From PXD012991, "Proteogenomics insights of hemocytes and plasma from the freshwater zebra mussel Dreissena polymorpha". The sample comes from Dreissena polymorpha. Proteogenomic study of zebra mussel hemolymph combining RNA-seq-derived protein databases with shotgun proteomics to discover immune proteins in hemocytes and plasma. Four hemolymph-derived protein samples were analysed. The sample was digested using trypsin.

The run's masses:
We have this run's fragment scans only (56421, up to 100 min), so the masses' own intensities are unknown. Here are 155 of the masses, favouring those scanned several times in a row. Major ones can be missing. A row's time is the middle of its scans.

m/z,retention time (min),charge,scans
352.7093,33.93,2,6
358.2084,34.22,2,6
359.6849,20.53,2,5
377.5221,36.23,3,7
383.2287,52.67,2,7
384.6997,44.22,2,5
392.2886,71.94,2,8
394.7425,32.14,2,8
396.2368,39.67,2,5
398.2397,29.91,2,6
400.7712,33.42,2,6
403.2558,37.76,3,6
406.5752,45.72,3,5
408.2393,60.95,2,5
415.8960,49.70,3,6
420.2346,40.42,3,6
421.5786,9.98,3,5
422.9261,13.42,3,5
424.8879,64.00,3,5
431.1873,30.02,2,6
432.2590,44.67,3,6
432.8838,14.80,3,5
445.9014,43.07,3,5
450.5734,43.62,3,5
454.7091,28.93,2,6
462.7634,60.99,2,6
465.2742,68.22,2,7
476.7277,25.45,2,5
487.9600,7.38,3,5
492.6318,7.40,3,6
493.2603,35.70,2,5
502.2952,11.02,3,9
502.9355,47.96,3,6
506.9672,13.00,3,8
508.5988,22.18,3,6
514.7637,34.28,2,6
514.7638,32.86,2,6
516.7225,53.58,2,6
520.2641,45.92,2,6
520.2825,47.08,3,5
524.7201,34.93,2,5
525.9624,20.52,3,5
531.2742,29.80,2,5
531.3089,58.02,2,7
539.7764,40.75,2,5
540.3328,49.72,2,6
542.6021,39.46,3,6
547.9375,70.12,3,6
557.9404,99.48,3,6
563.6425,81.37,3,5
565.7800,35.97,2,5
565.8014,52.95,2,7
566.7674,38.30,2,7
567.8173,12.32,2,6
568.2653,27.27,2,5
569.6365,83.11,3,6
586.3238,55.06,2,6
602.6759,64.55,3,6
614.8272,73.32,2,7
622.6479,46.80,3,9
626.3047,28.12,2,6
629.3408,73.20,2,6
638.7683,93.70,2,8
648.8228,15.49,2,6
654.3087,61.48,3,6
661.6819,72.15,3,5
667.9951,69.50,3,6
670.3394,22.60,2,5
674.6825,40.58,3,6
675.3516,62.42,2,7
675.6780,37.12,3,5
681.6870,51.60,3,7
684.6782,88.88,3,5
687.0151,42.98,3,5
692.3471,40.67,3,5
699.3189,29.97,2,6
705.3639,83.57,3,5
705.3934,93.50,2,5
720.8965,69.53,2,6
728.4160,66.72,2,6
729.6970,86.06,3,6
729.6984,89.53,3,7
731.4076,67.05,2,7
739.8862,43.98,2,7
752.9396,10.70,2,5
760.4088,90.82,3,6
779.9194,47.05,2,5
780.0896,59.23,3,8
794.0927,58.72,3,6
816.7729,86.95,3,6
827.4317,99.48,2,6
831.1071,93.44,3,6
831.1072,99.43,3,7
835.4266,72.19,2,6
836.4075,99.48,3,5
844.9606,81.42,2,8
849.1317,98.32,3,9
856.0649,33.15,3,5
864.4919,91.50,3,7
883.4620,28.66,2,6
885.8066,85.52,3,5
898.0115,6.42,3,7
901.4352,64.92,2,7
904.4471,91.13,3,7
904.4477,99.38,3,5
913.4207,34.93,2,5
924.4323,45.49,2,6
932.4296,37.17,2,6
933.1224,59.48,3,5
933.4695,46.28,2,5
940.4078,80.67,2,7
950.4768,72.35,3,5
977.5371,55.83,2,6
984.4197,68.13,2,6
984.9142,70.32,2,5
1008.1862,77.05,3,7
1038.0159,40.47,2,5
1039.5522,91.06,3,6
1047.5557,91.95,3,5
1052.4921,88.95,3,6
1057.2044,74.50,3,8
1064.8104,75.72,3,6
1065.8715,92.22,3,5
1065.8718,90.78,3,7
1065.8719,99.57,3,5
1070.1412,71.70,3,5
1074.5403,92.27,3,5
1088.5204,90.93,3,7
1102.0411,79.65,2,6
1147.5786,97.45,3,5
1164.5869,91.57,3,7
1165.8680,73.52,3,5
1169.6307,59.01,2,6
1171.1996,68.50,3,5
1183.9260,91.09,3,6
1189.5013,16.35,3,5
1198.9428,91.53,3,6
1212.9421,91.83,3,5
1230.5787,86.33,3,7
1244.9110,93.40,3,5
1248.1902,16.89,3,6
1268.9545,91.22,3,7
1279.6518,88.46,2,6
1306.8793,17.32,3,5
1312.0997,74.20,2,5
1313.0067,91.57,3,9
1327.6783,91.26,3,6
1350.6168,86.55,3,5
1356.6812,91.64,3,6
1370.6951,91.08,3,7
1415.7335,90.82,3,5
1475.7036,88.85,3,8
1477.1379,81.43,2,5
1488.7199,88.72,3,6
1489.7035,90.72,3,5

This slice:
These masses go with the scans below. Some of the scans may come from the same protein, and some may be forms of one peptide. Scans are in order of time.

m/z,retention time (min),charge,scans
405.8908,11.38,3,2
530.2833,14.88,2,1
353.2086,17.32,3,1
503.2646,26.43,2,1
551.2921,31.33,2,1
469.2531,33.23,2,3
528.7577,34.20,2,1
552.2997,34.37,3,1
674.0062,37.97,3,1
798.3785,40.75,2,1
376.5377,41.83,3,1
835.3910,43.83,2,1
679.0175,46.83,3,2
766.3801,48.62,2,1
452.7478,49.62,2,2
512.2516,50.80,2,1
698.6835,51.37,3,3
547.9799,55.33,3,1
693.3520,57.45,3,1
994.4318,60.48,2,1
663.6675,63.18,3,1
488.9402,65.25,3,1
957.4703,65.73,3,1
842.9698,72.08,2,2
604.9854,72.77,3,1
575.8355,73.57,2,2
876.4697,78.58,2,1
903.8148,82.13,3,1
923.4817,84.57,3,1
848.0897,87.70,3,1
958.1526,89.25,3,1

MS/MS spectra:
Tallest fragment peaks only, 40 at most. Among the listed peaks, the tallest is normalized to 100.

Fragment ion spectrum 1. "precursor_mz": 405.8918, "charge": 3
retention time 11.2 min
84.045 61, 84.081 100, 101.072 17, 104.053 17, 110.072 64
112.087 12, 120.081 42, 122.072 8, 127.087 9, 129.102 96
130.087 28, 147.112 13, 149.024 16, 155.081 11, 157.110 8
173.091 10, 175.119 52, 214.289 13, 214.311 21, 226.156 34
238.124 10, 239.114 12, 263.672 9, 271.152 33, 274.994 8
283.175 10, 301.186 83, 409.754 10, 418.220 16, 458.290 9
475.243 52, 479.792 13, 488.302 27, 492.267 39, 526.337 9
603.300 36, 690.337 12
Annotation: 84.045: imm(Q-NH3), 84.081: imm(K-NH3), 101.072: imm(Q), 112.087: imm(R-NH3), 120.081: imm(F), 129.102: y1-H2O, 130.087: y1-NH3, 147.112: y1, 238.124: b4²⁺, 263.672: y5²⁺, 271.152: b2, 283.175: y3-H2O, 301.186: y3, 418.220: b3, 475.243: b4, 526.337: y5, 603.300: b5, 690.337: b6
Possible sequences:
* RNFGQSPKPGK	0.99

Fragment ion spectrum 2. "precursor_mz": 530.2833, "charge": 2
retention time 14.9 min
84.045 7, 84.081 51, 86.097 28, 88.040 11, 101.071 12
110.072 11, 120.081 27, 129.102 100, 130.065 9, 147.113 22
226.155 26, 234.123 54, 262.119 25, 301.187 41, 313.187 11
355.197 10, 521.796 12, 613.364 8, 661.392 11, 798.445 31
Against scan 1, the neutral mass is about 156.10 Da lighter. The peaks in common include that scan's y1 and y3. Moved by the same mass: scan 1's b3 to 262.119 (b2 here).
Annotation: 84.045: imm(Q-NH3), 84.081: imm(K-NH3), 101.071: imm(Q), 120.081: imm(F), 129.102: y1-H2O, 147.113: y1, 226.155: PK internal, 234.123: a2, 262.119: b2, 301.187: y3, 313.187: SPK internal, 613.364: y6, 798.445: y8
Possible sequences:
* NFGQSPKPGK	0.85

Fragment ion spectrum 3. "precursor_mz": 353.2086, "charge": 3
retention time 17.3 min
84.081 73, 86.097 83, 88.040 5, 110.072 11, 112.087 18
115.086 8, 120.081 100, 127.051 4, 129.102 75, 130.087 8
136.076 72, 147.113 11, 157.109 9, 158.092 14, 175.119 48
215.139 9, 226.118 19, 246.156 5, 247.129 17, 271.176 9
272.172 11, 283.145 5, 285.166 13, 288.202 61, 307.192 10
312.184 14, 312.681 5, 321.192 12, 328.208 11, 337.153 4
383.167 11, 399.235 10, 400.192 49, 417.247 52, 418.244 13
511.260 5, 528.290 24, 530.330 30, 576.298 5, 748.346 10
Annotation: 84.081: imm(K-NH3), 86.097: imm(L/I), 88.040: imm(D), 112.087: imm(R-NH3), 157.109: y1-H2O, 158.092: y1-NH3, 175.119: y1, 271.176: y2-NH3, 285.166: b2, 288.202: y2, 312.184: b5-H2O²⁺, 312.681: b5-NH3²⁺, 321.192: b5²⁺, 383.167: b3-NH3, 399.235: y3-H2O, 400.192: b3, 417.247: y3, 511.260: b4-NH3, 528.290: b4, 530.330: y4
Possible sequences:
* RQDKLELR	0.99

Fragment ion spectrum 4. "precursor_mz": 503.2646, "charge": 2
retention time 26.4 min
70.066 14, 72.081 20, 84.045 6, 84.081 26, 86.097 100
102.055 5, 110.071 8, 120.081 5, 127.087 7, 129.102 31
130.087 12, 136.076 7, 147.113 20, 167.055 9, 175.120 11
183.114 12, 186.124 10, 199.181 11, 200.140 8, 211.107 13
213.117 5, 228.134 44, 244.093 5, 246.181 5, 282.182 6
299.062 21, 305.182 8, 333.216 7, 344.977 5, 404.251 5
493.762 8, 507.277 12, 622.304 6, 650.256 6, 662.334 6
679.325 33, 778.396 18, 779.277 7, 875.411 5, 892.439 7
Annotation: 72.081: imm(V), 84.081: imm(K-NH3), 86.097: imm(L/I), 129.102: y1-H2O, 130.087: y1-NH3, 147.113: y1, 200.140: a2, 211.107: b2-NH3, 228.134: b2, 246.181: y2, 333.216: y3, 507.277: y5, 622.304: y6, 679.325: y7, 778.396: y8, 875.411: y9-NH3, 892.439: y9
Possible sequences:
* LNVGDSSSVK	0.99

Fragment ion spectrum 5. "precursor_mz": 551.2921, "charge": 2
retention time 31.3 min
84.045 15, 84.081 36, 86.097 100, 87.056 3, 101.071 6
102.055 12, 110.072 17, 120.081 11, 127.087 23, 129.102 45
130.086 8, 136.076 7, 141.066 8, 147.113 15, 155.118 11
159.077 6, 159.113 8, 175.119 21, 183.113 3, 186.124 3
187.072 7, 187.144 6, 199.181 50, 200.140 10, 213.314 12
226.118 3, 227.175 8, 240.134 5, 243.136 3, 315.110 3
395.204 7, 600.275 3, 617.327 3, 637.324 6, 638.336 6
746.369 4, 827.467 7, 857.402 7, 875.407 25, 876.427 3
Annotation: 84.045: imm(E-H2O), 84.081: imm(K-NH3), 86.097: imm(L/I), 87.056: imm(N), 102.055: imm(E), 129.102: y1-H2O, 130.086: y1-NH3, 147.113: y1, 199.181: a2, 227.175: b2, 243.136: y4-H2O²⁺, 617.327: y5, 746.369: y6, 857.402: y7-H2O, 875.407: y7
Possible sequences:
* LIEENNIEK	0.99

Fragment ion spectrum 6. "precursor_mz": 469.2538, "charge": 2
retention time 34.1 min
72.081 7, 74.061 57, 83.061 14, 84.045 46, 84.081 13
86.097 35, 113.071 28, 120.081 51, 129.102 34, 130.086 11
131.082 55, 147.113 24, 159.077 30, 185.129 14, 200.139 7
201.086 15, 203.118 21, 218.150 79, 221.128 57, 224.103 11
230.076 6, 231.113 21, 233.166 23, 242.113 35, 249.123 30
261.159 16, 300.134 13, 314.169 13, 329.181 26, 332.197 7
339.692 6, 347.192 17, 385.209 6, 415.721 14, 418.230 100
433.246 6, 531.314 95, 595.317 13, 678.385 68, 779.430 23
Annotation: 74.061: imm(T), 84.045: imm(E-H2O), 84.081: imm(K-NH3), 86.097: imm(L/I), 120.081: imm(F), 129.102: y1-H2O, 130.086: y1-NH3, 131.082: a2, 147.113: y1, 159.077: b2, 185.129: IA internal, 200.139: y2-H2O, 201.086: AE internal, 218.150: y2, 221.128: TF-CO internal, 231.113: TF-H2O internal, 233.166: FI-CO internal, 242.113: b3-H2O, 249.123: TF internal, 261.159: FI internal, 314.169: IAE internal, 329.181: y3-H2O, 332.197: FIA internal, 339.692: y6²⁺, 347.192: y3, 385.209: IAEA internal, 418.230: y4, 433.246: TFIA internal, 531.314: y5, 678.385: y6, 779.430: y7
Possible sequences:
* ASTFIAEAK	0.99

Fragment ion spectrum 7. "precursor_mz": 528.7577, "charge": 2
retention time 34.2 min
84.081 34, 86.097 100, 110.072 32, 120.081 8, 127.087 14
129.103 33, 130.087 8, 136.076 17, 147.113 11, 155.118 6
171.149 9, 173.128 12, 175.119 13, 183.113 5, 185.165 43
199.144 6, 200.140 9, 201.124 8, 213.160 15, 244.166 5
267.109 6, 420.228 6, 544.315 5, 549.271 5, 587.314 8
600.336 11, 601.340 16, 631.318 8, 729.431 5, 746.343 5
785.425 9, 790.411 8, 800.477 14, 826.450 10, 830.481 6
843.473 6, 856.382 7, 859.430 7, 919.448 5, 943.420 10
Annotation: 84.081: imm(K-NH3), 86.097: imm(L/I), 129.103: y1-H2O, 130.087: y1-NH3, 136.076: imm(Y), 147.113: y1, 173.128: a2, 183.113: b2-H2O, 201.124: b2, 420.228: y3, 549.271: y4, 856.382: y7, 943.420: y8
Possible sequences:
* LSGSYEC[+57.0215]LK	0.99

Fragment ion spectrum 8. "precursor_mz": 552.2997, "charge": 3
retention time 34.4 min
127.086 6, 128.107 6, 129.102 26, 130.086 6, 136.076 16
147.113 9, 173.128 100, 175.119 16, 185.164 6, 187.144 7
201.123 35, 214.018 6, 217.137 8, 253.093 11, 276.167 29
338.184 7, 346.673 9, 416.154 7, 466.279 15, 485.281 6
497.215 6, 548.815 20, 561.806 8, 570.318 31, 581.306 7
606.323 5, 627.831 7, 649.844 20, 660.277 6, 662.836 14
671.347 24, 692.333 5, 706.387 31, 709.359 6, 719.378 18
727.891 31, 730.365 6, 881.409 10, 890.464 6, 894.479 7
Annotation: 173.128: a2, 175.119: y1, 201.123: b2, 276.167: y2, 561.806: y10-NH3²⁺, 570.318: y10²⁺, 627.831: y11²⁺, 662.836: y12-NH3²⁺, 671.347: y12²⁺, 719.378: y13-NH3²⁺, 727.891: y13²⁺, 894.479: y8-NH3
Possible sequences:
* TVISDGK[+43.0058]GPPRVETR	0.40

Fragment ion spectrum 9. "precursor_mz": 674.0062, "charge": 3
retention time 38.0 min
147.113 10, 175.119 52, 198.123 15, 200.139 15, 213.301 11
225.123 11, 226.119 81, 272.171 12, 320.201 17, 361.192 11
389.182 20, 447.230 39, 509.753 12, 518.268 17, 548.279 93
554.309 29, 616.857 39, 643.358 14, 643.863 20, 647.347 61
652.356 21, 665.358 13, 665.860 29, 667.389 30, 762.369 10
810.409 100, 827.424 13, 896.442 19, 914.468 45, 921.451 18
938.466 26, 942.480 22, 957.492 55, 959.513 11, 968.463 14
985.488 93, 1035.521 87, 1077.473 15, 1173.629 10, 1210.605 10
Annotation: 175.119: y1, 198.123: PQ-CO internal, 226.119: PQ internal, 389.182: PQY internal, 447.230: y5, 509.753: y10-NH3²⁺, 518.268: y10²⁺, 548.279: y6, 554.309: b4, 647.347: y7, 667.389: b5, 810.409: y8, 827.424: b6, 896.442: b7-H2O, 921.451: y9-NH3, 938.466: y9, 957.492: a8, 968.463: b8-NH3, 985.488: b8, 1035.521: y10, 1210.605: b10
Possible sequences:
* RPK[+43.0058]EIC[+57.0215]SAPQYVTGGASR	0.90

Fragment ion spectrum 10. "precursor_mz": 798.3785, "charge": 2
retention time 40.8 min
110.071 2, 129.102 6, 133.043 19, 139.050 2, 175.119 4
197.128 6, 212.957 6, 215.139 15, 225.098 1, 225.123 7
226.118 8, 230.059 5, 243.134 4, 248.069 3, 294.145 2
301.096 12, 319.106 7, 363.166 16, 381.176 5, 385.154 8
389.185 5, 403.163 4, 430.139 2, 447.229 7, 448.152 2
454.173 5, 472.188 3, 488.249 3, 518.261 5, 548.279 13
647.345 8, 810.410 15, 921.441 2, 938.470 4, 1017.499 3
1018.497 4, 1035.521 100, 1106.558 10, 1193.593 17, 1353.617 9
Compared with scan 9, this peptide measures about 424.25 Da lighter. Recurring here: that scan's y1, y5, y6, y7, y8, y9, y10 and y10²⁺. Shifted by that mass: that scan's b5 to 243.134 (b2 here), b6 to 403.163 (b3 here).
Annotation: 133.043: imm(C(cam)), 175.119: y1, 215.139: a2, 225.123: b2-H2O, 226.118: PQ internal, 230.059: C[+57.0215]S-H2O internal, 243.134: b2, 248.069: C[+57.0215]S internal, 301.096: C[+57.0215]SA-H2O internal, 319.106: C[+57.0215]SA internal, 385.154: b3-H2O, 389.185: PQY internal, 403.163: b3, 447.229: y5, 472.188: b4-H2O, 488.249: PQYV internal, 518.261: y10²⁺, 548.279: y6, 647.345: y7, 810.410: y8, 921.441: y9-NH3, 938.470: y9, 1017.499: y10-H2O, 1018.497: y10-NH3, 1035.521: y10, 1106.558: y11, 1193.593: y12, 1353.617: y13
Possible sequences:
* EIC[+57.0215]SAPQYVTGGASR	0.99

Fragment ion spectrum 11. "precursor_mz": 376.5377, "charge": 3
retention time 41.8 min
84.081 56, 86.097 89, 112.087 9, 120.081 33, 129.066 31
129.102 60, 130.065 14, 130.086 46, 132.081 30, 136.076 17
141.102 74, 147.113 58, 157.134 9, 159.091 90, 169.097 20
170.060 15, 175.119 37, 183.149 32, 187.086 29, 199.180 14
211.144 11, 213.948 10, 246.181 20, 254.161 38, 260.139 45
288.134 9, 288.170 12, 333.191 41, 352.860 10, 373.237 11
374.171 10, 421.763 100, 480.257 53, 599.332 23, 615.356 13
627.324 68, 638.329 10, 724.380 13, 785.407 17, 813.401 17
Annotation: 84.081: imm(K-NH3), 112.087: imm(R-NH3), 120.081: imm(F), 129.102: y1-H2O, 130.086: y1-NH3, 141.102: a2, 147.113: y1, 159.091: imm(W), 169.097: b2, 333.191: y2, 352.860: y8³⁺, 374.171: PFE internal, 480.257: y7²⁺, 627.324: PRPFE internal, 724.380: PPRPFE internal, 813.401: PRPFEW internal
Possible sequences:
* APPRPFEWK	0.90

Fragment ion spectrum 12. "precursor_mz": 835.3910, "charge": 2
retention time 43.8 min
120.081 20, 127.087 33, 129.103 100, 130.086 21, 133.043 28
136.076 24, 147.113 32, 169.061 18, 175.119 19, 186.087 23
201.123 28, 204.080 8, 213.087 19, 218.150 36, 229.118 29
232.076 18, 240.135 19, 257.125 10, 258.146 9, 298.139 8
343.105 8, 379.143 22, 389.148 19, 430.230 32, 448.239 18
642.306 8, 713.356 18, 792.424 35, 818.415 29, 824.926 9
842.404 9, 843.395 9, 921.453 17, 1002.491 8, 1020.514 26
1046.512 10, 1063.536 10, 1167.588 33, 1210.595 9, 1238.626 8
Annotation: none made
Possible sequences: no peptide assigned

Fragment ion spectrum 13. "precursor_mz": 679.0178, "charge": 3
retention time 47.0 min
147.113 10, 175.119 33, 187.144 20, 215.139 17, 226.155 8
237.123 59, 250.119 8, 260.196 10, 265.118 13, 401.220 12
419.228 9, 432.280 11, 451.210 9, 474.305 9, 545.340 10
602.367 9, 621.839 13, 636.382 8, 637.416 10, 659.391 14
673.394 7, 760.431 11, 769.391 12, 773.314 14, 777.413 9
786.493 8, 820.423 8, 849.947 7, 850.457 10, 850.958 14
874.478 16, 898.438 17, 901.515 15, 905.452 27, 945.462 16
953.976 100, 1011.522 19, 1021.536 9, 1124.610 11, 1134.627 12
Annotation: 175.119: y1, 226.155: b2, 451.210: b8²⁺, 474.305: y4, 545.340: y5, 659.391: y6, 760.431: y7, 874.478: y8, 905.452: y16²⁺, 945.462: y17-NH3²⁺, 953.976: y17²⁺, 1021.536: y9, 1134.627: y10
Possible sequences:
* KPGMTRDDLFNTNASIVR	0.99

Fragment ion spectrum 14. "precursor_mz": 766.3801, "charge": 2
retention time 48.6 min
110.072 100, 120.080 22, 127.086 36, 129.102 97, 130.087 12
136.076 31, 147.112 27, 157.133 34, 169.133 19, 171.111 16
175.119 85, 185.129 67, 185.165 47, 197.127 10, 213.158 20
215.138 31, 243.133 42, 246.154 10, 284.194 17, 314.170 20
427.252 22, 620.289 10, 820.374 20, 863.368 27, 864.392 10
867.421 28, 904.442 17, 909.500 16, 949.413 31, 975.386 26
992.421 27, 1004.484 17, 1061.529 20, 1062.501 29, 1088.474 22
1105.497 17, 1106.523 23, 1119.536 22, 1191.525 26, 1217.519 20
Annotation: 157.133: a2, 175.119: y1, 185.129: b2, 314.170: AIE internal, 427.252: b4, 620.289: y4, 863.368: y6, 975.386: y7-NH3, 992.421: y7, 1088.474: y8-NH3, 1105.497: y8, 1217.519: y9-NH3
Possible sequences:
* LAIEIENENK[+43.0058]C[+57.0215]R	0.90

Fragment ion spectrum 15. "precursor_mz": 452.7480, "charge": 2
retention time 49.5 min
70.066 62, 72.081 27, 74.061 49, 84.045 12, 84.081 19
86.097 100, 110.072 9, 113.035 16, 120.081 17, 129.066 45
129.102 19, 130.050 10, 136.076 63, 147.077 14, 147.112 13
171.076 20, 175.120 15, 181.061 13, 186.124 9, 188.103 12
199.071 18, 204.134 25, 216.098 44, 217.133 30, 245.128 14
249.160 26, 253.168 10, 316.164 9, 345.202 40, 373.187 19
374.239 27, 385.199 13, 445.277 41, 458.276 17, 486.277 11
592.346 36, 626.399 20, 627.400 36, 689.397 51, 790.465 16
Annotation: 70.066: imm(P), 74.061: a1, 84.081: imm(K-NH3), 86.097: imm(L/I), 120.081: imm(F), 129.066: AG internal, 129.102: y1-H2O, 147.112: y1, 186.124: y2-H2O, 188.103: a2, 199.071: b2-NH3, 204.134: y2, 216.098: b2, 217.133: PF-CO internal, 245.128: PF internal, 316.164: PFA internal, 345.202: y7²⁺, 373.187: PFAG internal, 374.239: y4, 445.277: y5, 592.346: y6, 689.397: y7
Possible sequences:
* TNPFAGLGK	0.99

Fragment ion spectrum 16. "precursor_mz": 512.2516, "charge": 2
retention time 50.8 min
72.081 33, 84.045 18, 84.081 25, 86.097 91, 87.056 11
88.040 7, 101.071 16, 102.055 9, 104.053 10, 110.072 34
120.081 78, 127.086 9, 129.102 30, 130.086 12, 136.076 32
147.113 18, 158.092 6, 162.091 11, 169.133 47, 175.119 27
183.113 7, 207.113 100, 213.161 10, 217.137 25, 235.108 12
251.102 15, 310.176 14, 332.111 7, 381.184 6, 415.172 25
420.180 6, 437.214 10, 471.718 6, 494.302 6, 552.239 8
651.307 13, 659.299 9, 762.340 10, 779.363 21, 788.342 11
Annotation: 72.081: imm(V), 84.045: imm(Q-NH3), 86.097: imm(L/I), 88.040: imm(D), 101.071: imm(Q), 104.053: imm(M), 120.081: imm(F), 217.137: a2, 381.184: y6-H2O²⁺, 420.180: y3-NH3, 437.214: y3, 552.239: y4, 651.307: y5, 762.340: y6-NH3, 779.363: y6
Possible sequences:
* LMQVDRDF	0.99

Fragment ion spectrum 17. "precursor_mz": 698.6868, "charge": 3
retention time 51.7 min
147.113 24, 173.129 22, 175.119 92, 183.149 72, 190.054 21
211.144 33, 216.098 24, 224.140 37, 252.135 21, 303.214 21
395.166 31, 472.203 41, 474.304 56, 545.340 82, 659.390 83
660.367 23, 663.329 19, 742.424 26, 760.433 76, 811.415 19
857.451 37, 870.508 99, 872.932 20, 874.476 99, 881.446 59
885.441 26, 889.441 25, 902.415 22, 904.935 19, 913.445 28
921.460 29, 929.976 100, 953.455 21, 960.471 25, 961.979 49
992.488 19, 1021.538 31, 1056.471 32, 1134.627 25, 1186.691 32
Relative to scan 13, the neutral mass is about 59.01 Da heavier. Shared peaks include scan 13's y1, y4, y5, y6, y7, y8, y9 and y10.
Annotation: 175.119: y1, 216.098: NT internal, 252.135: b2-NH3, 472.203: b8-NH3²⁺, 474.304: y4, 545.340: y5, 659.390: y6, 742.424: y7-H2O, 760.433: y7, 811.415: y14²⁺, 857.451: y8-NH3, 874.476: y8, 881.446: y16-CH4SO²⁺, 902.415: b16-NH3²⁺, 904.935: y16-NH3²⁺, 913.445: y16²⁺, 929.976: y17-CH4SO²⁺, 953.455: y17-NH3²⁺, 960.471: b17²⁺, 961.979: y17²⁺, 1021.538: y9, 1056.471: b9-NH3, 1134.627: y10
Possible sequences:
* K[+43.0058]PGM[+15.9949]TRDDLFNTNASIVR	0.60
* [+43.0058]-KPGM[+15.9949]TRDDLFNTNASIVR	0.30

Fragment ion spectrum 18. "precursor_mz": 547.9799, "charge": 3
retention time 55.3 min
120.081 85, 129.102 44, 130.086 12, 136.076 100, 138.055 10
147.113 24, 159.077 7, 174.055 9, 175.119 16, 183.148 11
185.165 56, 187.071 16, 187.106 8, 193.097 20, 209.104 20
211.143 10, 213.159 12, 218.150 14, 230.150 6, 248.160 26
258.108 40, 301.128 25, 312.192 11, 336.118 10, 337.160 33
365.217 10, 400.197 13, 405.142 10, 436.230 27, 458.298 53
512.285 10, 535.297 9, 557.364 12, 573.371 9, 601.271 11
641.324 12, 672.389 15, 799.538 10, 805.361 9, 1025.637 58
Annotation: 129.102: y1-H2O, 130.086: y1-NH3, 147.113: y1, 185.165: a2, 213.159: b2, 258.108: DAA internal, 405.142: DAAM[+15.9949] internal, 573.371: y5, 799.538: y7, 1025.637: y9
Possible sequences:
* LVDAAM[+15.9949]PELLANIKK	0.90

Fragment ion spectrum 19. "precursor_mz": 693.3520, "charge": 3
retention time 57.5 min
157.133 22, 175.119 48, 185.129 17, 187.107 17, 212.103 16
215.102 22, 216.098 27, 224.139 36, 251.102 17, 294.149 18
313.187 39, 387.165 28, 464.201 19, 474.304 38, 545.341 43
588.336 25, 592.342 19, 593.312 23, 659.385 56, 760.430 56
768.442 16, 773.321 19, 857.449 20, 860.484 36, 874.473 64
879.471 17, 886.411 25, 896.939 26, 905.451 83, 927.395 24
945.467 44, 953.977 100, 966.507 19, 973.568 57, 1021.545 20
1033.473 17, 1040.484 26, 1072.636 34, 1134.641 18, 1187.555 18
Relative to scan 13, this peptide measures about 43.00 Da heavier. Recurring here: that scan's y4, y5, y6, y7, y8, y9, y16²⁺ and y17²⁺.
Annotation: 175.119: y1, 216.098: NT internal, 387.165: RDD internal, 464.201: b8-NH3²⁺, 474.304: y4, 545.341: y5, 659.385: y6, 760.430: y7, 857.449: y8-NH3, 874.473: y8, 896.939: y16-NH3²⁺, 905.451: y16²⁺, 927.395: b8-NH3, 945.467: y17-NH3²⁺, 953.977: y17²⁺, 1021.545: y9, 1040.484: b9-NH3, 1187.555: b10-NH3
Possible sequences:
* K[+43.0058]PGMTRDDLFNTNASIVR	0.55
* [+43.0058]-KPGMTRDDLFNTNASIVR	0.35

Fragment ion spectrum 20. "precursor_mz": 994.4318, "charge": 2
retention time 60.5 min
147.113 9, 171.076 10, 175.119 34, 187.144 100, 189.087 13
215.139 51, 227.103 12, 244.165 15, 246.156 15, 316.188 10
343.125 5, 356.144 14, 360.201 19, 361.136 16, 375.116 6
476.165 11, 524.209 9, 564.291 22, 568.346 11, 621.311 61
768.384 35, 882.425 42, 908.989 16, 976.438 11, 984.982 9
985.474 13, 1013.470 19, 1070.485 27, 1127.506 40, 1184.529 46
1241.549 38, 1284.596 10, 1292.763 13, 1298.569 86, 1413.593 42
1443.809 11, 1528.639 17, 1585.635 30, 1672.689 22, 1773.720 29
Annotation: 171.076: TS-H2O internal, 175.119: y1, 187.144: a2, 189.087: TS internal, 215.139: b2, 246.156: y2, 316.188: b3, 360.201: y3, 361.136: TSGD internal, 564.291: y5, 621.311: y6, 768.384: y7, 882.425: y8, 1013.470: y9, 1070.485: y10, 1127.506: y11, 1184.529: y12, 1241.549: y13, 1413.593: y14, 1528.639: y15, 1585.635: y16, 1672.689: y17, 1773.720: y18
Possible sequences:
* TITSGDD[+57.0215]GGGGMNFGGFNAR	0.35
* TITSGDDGGGGM[+57.0215]NFGGFNAR	0.30

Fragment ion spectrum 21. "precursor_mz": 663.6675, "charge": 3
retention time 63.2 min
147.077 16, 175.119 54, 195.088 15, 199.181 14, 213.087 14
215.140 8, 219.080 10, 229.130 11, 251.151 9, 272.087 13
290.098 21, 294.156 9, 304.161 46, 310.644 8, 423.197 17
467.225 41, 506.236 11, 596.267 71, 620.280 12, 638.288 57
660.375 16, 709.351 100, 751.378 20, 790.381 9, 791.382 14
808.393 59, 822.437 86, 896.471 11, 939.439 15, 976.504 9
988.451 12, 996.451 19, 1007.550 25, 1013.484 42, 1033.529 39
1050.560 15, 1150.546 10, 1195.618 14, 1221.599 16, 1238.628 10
Annotation: 175.119: y1, 195.088: b2, 229.130: GK[+43.0058] internal, 294.156: b3, 304.161: y2, 310.644: b6-H2O²⁺, 423.197: b4, 467.225: y3, 506.236: b5-H2O, 596.267: y4, 620.280: b6-H2O, 638.288: b6, 709.351: y5, 751.378: b7, 790.381: b8-H2O, 808.393: b8, 822.437: y6, 939.439: b9, 976.504: y7-NH3, 996.451: b10, 1033.529: y8-NH3, 1050.560: y8, 1221.599: y10-NH3, 1238.628: y10
Possible sequences:
* HGVETNLGMGK[+43.0058]LIEYER	0.90

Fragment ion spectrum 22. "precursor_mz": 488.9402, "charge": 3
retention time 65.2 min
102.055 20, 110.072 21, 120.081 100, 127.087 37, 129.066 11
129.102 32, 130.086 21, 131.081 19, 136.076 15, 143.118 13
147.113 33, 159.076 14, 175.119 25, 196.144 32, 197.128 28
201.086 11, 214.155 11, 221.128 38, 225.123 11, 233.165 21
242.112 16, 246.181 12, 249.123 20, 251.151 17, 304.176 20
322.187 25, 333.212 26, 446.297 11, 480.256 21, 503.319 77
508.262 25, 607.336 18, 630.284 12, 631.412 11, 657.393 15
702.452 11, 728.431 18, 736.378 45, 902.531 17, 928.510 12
Annotation: none made
Possible sequences: unidentified

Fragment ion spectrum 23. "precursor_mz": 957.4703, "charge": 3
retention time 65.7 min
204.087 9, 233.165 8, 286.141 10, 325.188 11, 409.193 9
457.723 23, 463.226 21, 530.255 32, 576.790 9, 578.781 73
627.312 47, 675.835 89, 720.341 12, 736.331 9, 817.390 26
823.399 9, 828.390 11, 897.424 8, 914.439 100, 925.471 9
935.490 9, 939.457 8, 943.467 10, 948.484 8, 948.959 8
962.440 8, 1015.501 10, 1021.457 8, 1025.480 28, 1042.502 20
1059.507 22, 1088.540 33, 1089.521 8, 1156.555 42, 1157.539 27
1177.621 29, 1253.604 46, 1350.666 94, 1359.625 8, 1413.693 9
Annotation: 233.165: a2, 325.188: PVQ internal, 409.193: y7²⁺, 457.723: y8²⁺, 720.341: y6, 817.390: y7, 897.424: y8-NH3, 914.439: y8, 925.471: b8, 1025.480: y9-NH3, 1042.502: y9, 1088.540: b9, 1157.539: y10, 1359.625: y12
Possible sequences:
* FLPLSTHEYPVQVTTDQPPPESMTR	0.90

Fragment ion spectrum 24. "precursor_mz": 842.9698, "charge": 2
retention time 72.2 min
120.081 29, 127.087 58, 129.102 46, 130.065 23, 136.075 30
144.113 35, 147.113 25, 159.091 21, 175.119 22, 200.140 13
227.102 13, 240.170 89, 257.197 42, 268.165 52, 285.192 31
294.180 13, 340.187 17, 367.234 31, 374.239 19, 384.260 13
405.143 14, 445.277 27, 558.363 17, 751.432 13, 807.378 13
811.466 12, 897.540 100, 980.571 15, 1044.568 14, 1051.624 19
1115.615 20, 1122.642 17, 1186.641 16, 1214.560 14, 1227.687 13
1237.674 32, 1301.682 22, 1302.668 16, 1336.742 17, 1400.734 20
Annotation: 129.102: y1-H2O, 144.113: a1, 147.113: y1, 227.102: PE internal, 257.197: a2, 268.165: b2-NH3, 285.192: b2, 340.187: PEL internal, 367.234: b3-NH3, 374.239: y3, 384.260: b3, 405.143: DAAM[+15.9949] internal, 445.277: y4, 558.363: y5, 897.540: y8, 980.571: y9-CH4SO, 1044.568: y9, 1115.615: y10, 1186.641: y11, 1237.674: y12-CH4SO, 1301.682: y12, 1336.742: y13-CH4SO, 1400.734: y13
Possible sequences:
* K[+43.0058]LVDAAM[+15.9949]PELLANIK	0.90

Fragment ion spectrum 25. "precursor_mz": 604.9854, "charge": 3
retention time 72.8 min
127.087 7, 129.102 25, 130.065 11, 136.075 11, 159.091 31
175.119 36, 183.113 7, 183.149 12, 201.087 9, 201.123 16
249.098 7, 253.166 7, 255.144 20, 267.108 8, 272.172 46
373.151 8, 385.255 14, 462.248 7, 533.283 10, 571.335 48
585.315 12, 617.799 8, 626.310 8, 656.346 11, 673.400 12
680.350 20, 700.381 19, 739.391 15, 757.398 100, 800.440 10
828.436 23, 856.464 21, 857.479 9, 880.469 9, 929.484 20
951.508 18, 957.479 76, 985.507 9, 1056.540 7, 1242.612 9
Annotation: 127.087: b2-NH3²⁺, 159.091: imm(W), 175.119: y1, 201.087: EA internal, 253.166: b2-NH3, 255.144: y2-NH3, 272.172: y2, 373.151: GEW internal, 385.255: y3, 571.335: y4, 585.315: b4, 656.346: b5, 700.381: y5, 739.391: b6-H2O, 757.398: b6, 800.440: a7, 828.436: b7, 856.464: y7, 929.484: a8, 957.479: b8, 985.507: y8, 1056.540: b9, 1242.612: b11
Possible sequences:
* IRWEATAEVGEWIPR	0.99

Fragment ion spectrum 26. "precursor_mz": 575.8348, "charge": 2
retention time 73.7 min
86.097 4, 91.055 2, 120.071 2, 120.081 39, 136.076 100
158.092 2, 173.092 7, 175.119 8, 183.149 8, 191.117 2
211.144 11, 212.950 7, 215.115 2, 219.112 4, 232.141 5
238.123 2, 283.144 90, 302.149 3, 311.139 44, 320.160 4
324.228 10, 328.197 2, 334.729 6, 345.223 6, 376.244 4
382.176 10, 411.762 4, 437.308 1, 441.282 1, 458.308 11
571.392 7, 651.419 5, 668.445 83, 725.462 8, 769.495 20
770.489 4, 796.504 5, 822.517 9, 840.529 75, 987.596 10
Annotation: 86.097: imm(L/I), 120.081: imm(F), 136.076: imm(Y), 158.092: y1-NH3, 173.092: AT internal, 175.119: y1, 183.149: PI-CO internal, 191.117: FA-CO internal, 211.144: PI internal, 215.115: y2-NH3, 219.112: FA internal, 232.141: y2, 283.144: a2, 302.149: FAT-H2O internal, 311.139: b2, 320.160: FAT internal, 324.228: PIL internal, 328.197: y3-NH3, 334.729: y6²⁺, 345.223: y3, 376.244: y7-H2O²⁺, 382.176: b3, 411.762: y8-H2O²⁺, 437.308: PILL internal, 441.282: y4-NH3, 458.308: y4, 571.392: y5, 651.419: y6-NH3, 668.445: y6, 769.495: y7, 822.517: y8-H2O, 840.529: y8, 987.596: y9
Possible sequences:
* YFATPILLGR	0.99

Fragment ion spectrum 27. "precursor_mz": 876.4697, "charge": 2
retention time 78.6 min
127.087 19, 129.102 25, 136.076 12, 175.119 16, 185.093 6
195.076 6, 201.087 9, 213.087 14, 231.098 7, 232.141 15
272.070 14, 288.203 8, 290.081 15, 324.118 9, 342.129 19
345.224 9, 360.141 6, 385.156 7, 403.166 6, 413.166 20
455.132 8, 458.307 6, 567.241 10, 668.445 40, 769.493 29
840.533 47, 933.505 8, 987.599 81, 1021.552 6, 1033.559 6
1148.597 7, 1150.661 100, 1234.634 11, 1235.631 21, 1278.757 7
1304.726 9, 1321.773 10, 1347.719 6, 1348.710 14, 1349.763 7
Against scan 26, this peptide measures about 601.27 Da heavier. Shared peaks include that scan's y1, y2, y3, y4, y6, y7, y8 and y9.
Annotation: 136.076: imm(Y), 175.119: y1, 201.087: EA internal, 213.087: b2-H2O, 231.098: b2, 232.141: y2, 342.129: b3-H2O, 345.224: y3, 360.141: b3, 413.166: b4-H2O, 458.307: y4, 668.445: y6, 769.493: y7, 840.533: y8, 987.599: y9, 1150.661: y10, 1304.726: y11-NH3, 1321.773: y11
Possible sequences:
* ETEAK[+43.0058]YFATPILLGR	0.90

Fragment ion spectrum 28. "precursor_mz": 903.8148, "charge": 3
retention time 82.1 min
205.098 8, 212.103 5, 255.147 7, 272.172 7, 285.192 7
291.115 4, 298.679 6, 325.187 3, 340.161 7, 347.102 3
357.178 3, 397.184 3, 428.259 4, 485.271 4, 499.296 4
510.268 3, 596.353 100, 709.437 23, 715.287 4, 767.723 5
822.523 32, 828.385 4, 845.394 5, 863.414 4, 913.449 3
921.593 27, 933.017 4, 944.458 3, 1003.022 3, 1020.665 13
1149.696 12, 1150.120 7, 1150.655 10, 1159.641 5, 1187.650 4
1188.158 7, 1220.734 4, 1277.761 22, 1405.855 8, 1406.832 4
Annotation: 205.098: b2, 212.103: PN internal, 255.147: y2-NH3, 272.172: y2, 298.679: y6²⁺, 325.187: PAGV internal, 340.161: PNQ internal, 347.102: ADC[+57.0215] internal, 357.178: GAEV internal, 397.184: GPNQ internal, 428.259: y4, 499.296: y5, 596.353: y6, 709.437: y7, 715.287: b7-NH3, 822.523: y8, 845.394: b8, 921.593: y9, 933.017: y18²⁺, 944.458: b18²⁺, 1020.665: y10, 1149.696: y11, 1150.120: y22-H2O²⁺, 1187.650: y23²⁺, 1188.158: y23²⁺ 13C, 1220.734: y12, 1277.761: y13, 1405.855: y14
Possible sequences:
* GFMGPNQLADC[+57.0215]LKGAEVVLIPAGVPR	0.99

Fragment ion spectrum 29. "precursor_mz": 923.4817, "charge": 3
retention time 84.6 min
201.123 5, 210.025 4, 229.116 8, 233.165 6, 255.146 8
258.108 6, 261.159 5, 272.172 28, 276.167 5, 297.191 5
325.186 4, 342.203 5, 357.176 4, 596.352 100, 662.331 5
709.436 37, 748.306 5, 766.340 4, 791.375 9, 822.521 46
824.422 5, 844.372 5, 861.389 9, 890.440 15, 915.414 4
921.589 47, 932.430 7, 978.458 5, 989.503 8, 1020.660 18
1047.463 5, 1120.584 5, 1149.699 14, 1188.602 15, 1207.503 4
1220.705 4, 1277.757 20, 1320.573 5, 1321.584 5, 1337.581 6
Annotation: none made
Possible sequences: no reliable match

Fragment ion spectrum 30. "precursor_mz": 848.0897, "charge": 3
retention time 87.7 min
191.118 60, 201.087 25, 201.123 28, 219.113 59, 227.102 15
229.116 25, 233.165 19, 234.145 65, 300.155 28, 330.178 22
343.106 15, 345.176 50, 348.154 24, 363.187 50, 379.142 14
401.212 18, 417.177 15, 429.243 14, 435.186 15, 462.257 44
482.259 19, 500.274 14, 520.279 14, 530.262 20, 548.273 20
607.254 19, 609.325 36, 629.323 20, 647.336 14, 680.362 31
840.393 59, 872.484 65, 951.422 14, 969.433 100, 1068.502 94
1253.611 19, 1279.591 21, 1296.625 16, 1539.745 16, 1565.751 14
Annotation: 191.118: a2, 201.087: AE internal, 201.123: SL internal, 219.113: b2, 229.116: VE internal, 234.145: y2, 300.155: VEA internal, 330.178: TGK[+43.0058] internal, 345.176: y3-H2O, 348.154: b3, 363.187: y3, 379.142: C[+57.0215]AF internal, 401.212: ATGK[+43.0058] internal, 417.177: b4-H2O, 429.243: TGK[+43.0058]V internal, 435.186: b4, 462.257: y4, 520.279: a5, 530.262: b5-H2O, 548.273: b5, 609.325: y5, 629.323: b6-H2O, 647.336: b6, 680.362: y6, 840.393: y7, 951.422: y8-H2O, 969.433: y8, 1068.502: y9, 1279.591: y11-NH3, 1296.625: y11
Possible sequences:
* FAESLVEAIGGATGK[+43.0058]VEC[+57.0215]AFVESK	0.90

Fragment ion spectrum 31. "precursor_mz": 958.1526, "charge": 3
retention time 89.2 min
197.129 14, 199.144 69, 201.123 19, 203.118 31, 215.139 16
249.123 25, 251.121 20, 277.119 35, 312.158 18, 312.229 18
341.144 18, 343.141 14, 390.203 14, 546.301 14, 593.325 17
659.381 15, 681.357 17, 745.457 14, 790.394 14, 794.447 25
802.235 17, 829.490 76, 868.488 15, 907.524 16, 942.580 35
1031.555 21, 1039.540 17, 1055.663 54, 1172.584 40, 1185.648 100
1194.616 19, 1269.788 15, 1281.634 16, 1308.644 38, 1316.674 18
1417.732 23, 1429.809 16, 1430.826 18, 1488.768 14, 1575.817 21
Annotation: 199.144: b2, 312.229: b3, 546.301: y4, 659.381: y5, 829.490: y7, 942.580: y8, 1055.663: y9, 1172.584: y20²⁺, 1269.788: y11, 1429.809: y12
Possible sequences:
* VVLTDPDDDEDDLC[+57.0215]TILIGLLQKDR at M+1	0.90

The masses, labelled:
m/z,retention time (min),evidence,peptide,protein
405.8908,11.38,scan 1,RNFGQSPKPGK,RRM domain-containing protein (A0A9D4H975)
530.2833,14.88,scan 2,NFGQSPKPGK,RRM domain-containing protein (A0A9D4H975)
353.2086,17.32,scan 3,RQDKLELR,RRM domain-containing protein (A0A9D4H975)
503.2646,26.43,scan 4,LNVGDSSSVK,NTR domain-containing protein (A0A9D4DN93)
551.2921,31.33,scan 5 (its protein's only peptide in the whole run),LIEENNIEK,Inositol polyphosphate-related phosphatase domain-containing protein (A0A9D4N6F7) (rests on one peptide)
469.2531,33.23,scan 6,ASTFIAEAK,Malate dehydrogenase (A0A9D4S426)
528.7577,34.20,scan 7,LSGSYEC[+57.0215]LK,Calpain catalytic domain-containing protein (A0A9D4LEW5)
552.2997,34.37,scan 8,TVISDGK[+43.0058]GPPRVETR (only a guess),"Calpain catalytic domain-containing protein (A0A9D4LEW5), if the peptide is right"
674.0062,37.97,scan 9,RPK[+43.0058]EIC[+57.0215]SAPQYVTGGASR,Calpain catalytic domain-containing protein (A0A9D4LEW5)
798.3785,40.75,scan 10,EIC[+57.0215]SAPQYVTGGASR,Calpain catalytic domain-containing protein (A0A9D4LEW5)
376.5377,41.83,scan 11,APPRPFEWK,Calpain catalytic domain-containing protein (A0A9D4LEW5)
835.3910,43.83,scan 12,unlabelled,-
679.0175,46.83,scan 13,KPGMTRDDLFNTNASIVR,Malate dehydrogenase (A0A9D4S426)
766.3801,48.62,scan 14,LAIEIENENK[+43.0058]C[+57.0215]R,RRM domain-containing protein (A0A9D4H975)
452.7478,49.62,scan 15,TNPFAGLGK,Calpain catalytic domain-containing protein (A0A9D4LEW5)
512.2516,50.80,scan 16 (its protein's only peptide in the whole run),LMQVDRDF,Uncharacterized protein (A0A9D4M9P1) (rests on one peptide)
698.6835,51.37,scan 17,K[+43.0058]PGM[+15.9949]TRDDLFNTNASIVR (site uncertain),Malate dehydrogenase (A0A9D4S426)
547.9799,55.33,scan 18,LVDAAM[+15.9949]PELLANIKK,Malate dehydrogenase (A0A9D4S426)
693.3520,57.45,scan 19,K[+43.0058]PGMTRDDLFNTNASIVR (site uncertain),Malate dehydrogenase (A0A9D4S426)
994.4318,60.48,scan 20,TITSGDD[+57.0215]GGGGMNFGGFNAR (only a guess),"Calpain catalytic domain-containing protein (A0A9D4LEW5), if the peptide is right"
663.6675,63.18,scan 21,HGVETNLGMGK[+43.0058]LIEYER,Malate dehydrogenase (A0A9D4S426)
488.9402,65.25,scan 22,unlabelled,-
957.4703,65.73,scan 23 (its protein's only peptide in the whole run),FLPLSTHEYPVQVTTDQPPPESMTR,Friend leukemia integration 1 transcription factor (A0A9D4J7V1) (rests on one peptide)
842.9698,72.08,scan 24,K[+43.0058]LVDAAM[+15.9949]PELLANIK,Malate dehydrogenase (A0A9D4S426)
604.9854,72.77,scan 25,IRWEATAEVGEWIPR,Calpain catalytic domain-containing protein (A0A9D4LEW5)
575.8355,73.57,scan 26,YFATPILLGR,Malate dehydrogenase (A0A9D4S426)
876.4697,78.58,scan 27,ETEAK[+43.0058]YFATPILLGR,Malate dehydrogenase (A0A9D4S426)
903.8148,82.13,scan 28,GFMGPNQLADC[+57.0215]LKGAEVVLIPAGVPR,Malate dehydrogenase (A0A9D4S426)
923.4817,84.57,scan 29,unlabelled,-
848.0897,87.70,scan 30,FAESLVEAIGGATGK[+43.0058]VEC[+57.0215]AFVESK,Malate dehydrogenase (A0A9D4S426)
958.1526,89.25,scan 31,VVLTDPDDDEDDLC[+57.0215]TILIGLLQKDR at M+1,Calpain catalytic domain-containing protein (A0A9D4LEW5)

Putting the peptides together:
- Scans 1, 2, 3 and 14: 4 peptides of RRM domain-containing protein (DPMN_105258, A0A9D4H975). These scans cover residues 47-57, 179-186 and 205-216 of its 575 residues.
- Scans 6, 13, 17, 18, 19, 21, 24, 26, 27, 28 and 30: 9 peptides of Malate dehydrogenase (DPMN_015917, A0A9D4S426). These scans cover residues 79-122, 177-185 and 258-329 of its 337 residues.
- Scans 7, 9, 10, 11, 15, 25 and 31: 7 peptides of Calpain catalytic domain-containing protein (DPMN_099114, A0A9D4LEW5). These scans cover residues 93-101, 135-161, 255-263, 430-444 and 465-489 of its 511 residues. Scans 8 and 20 may belong here too.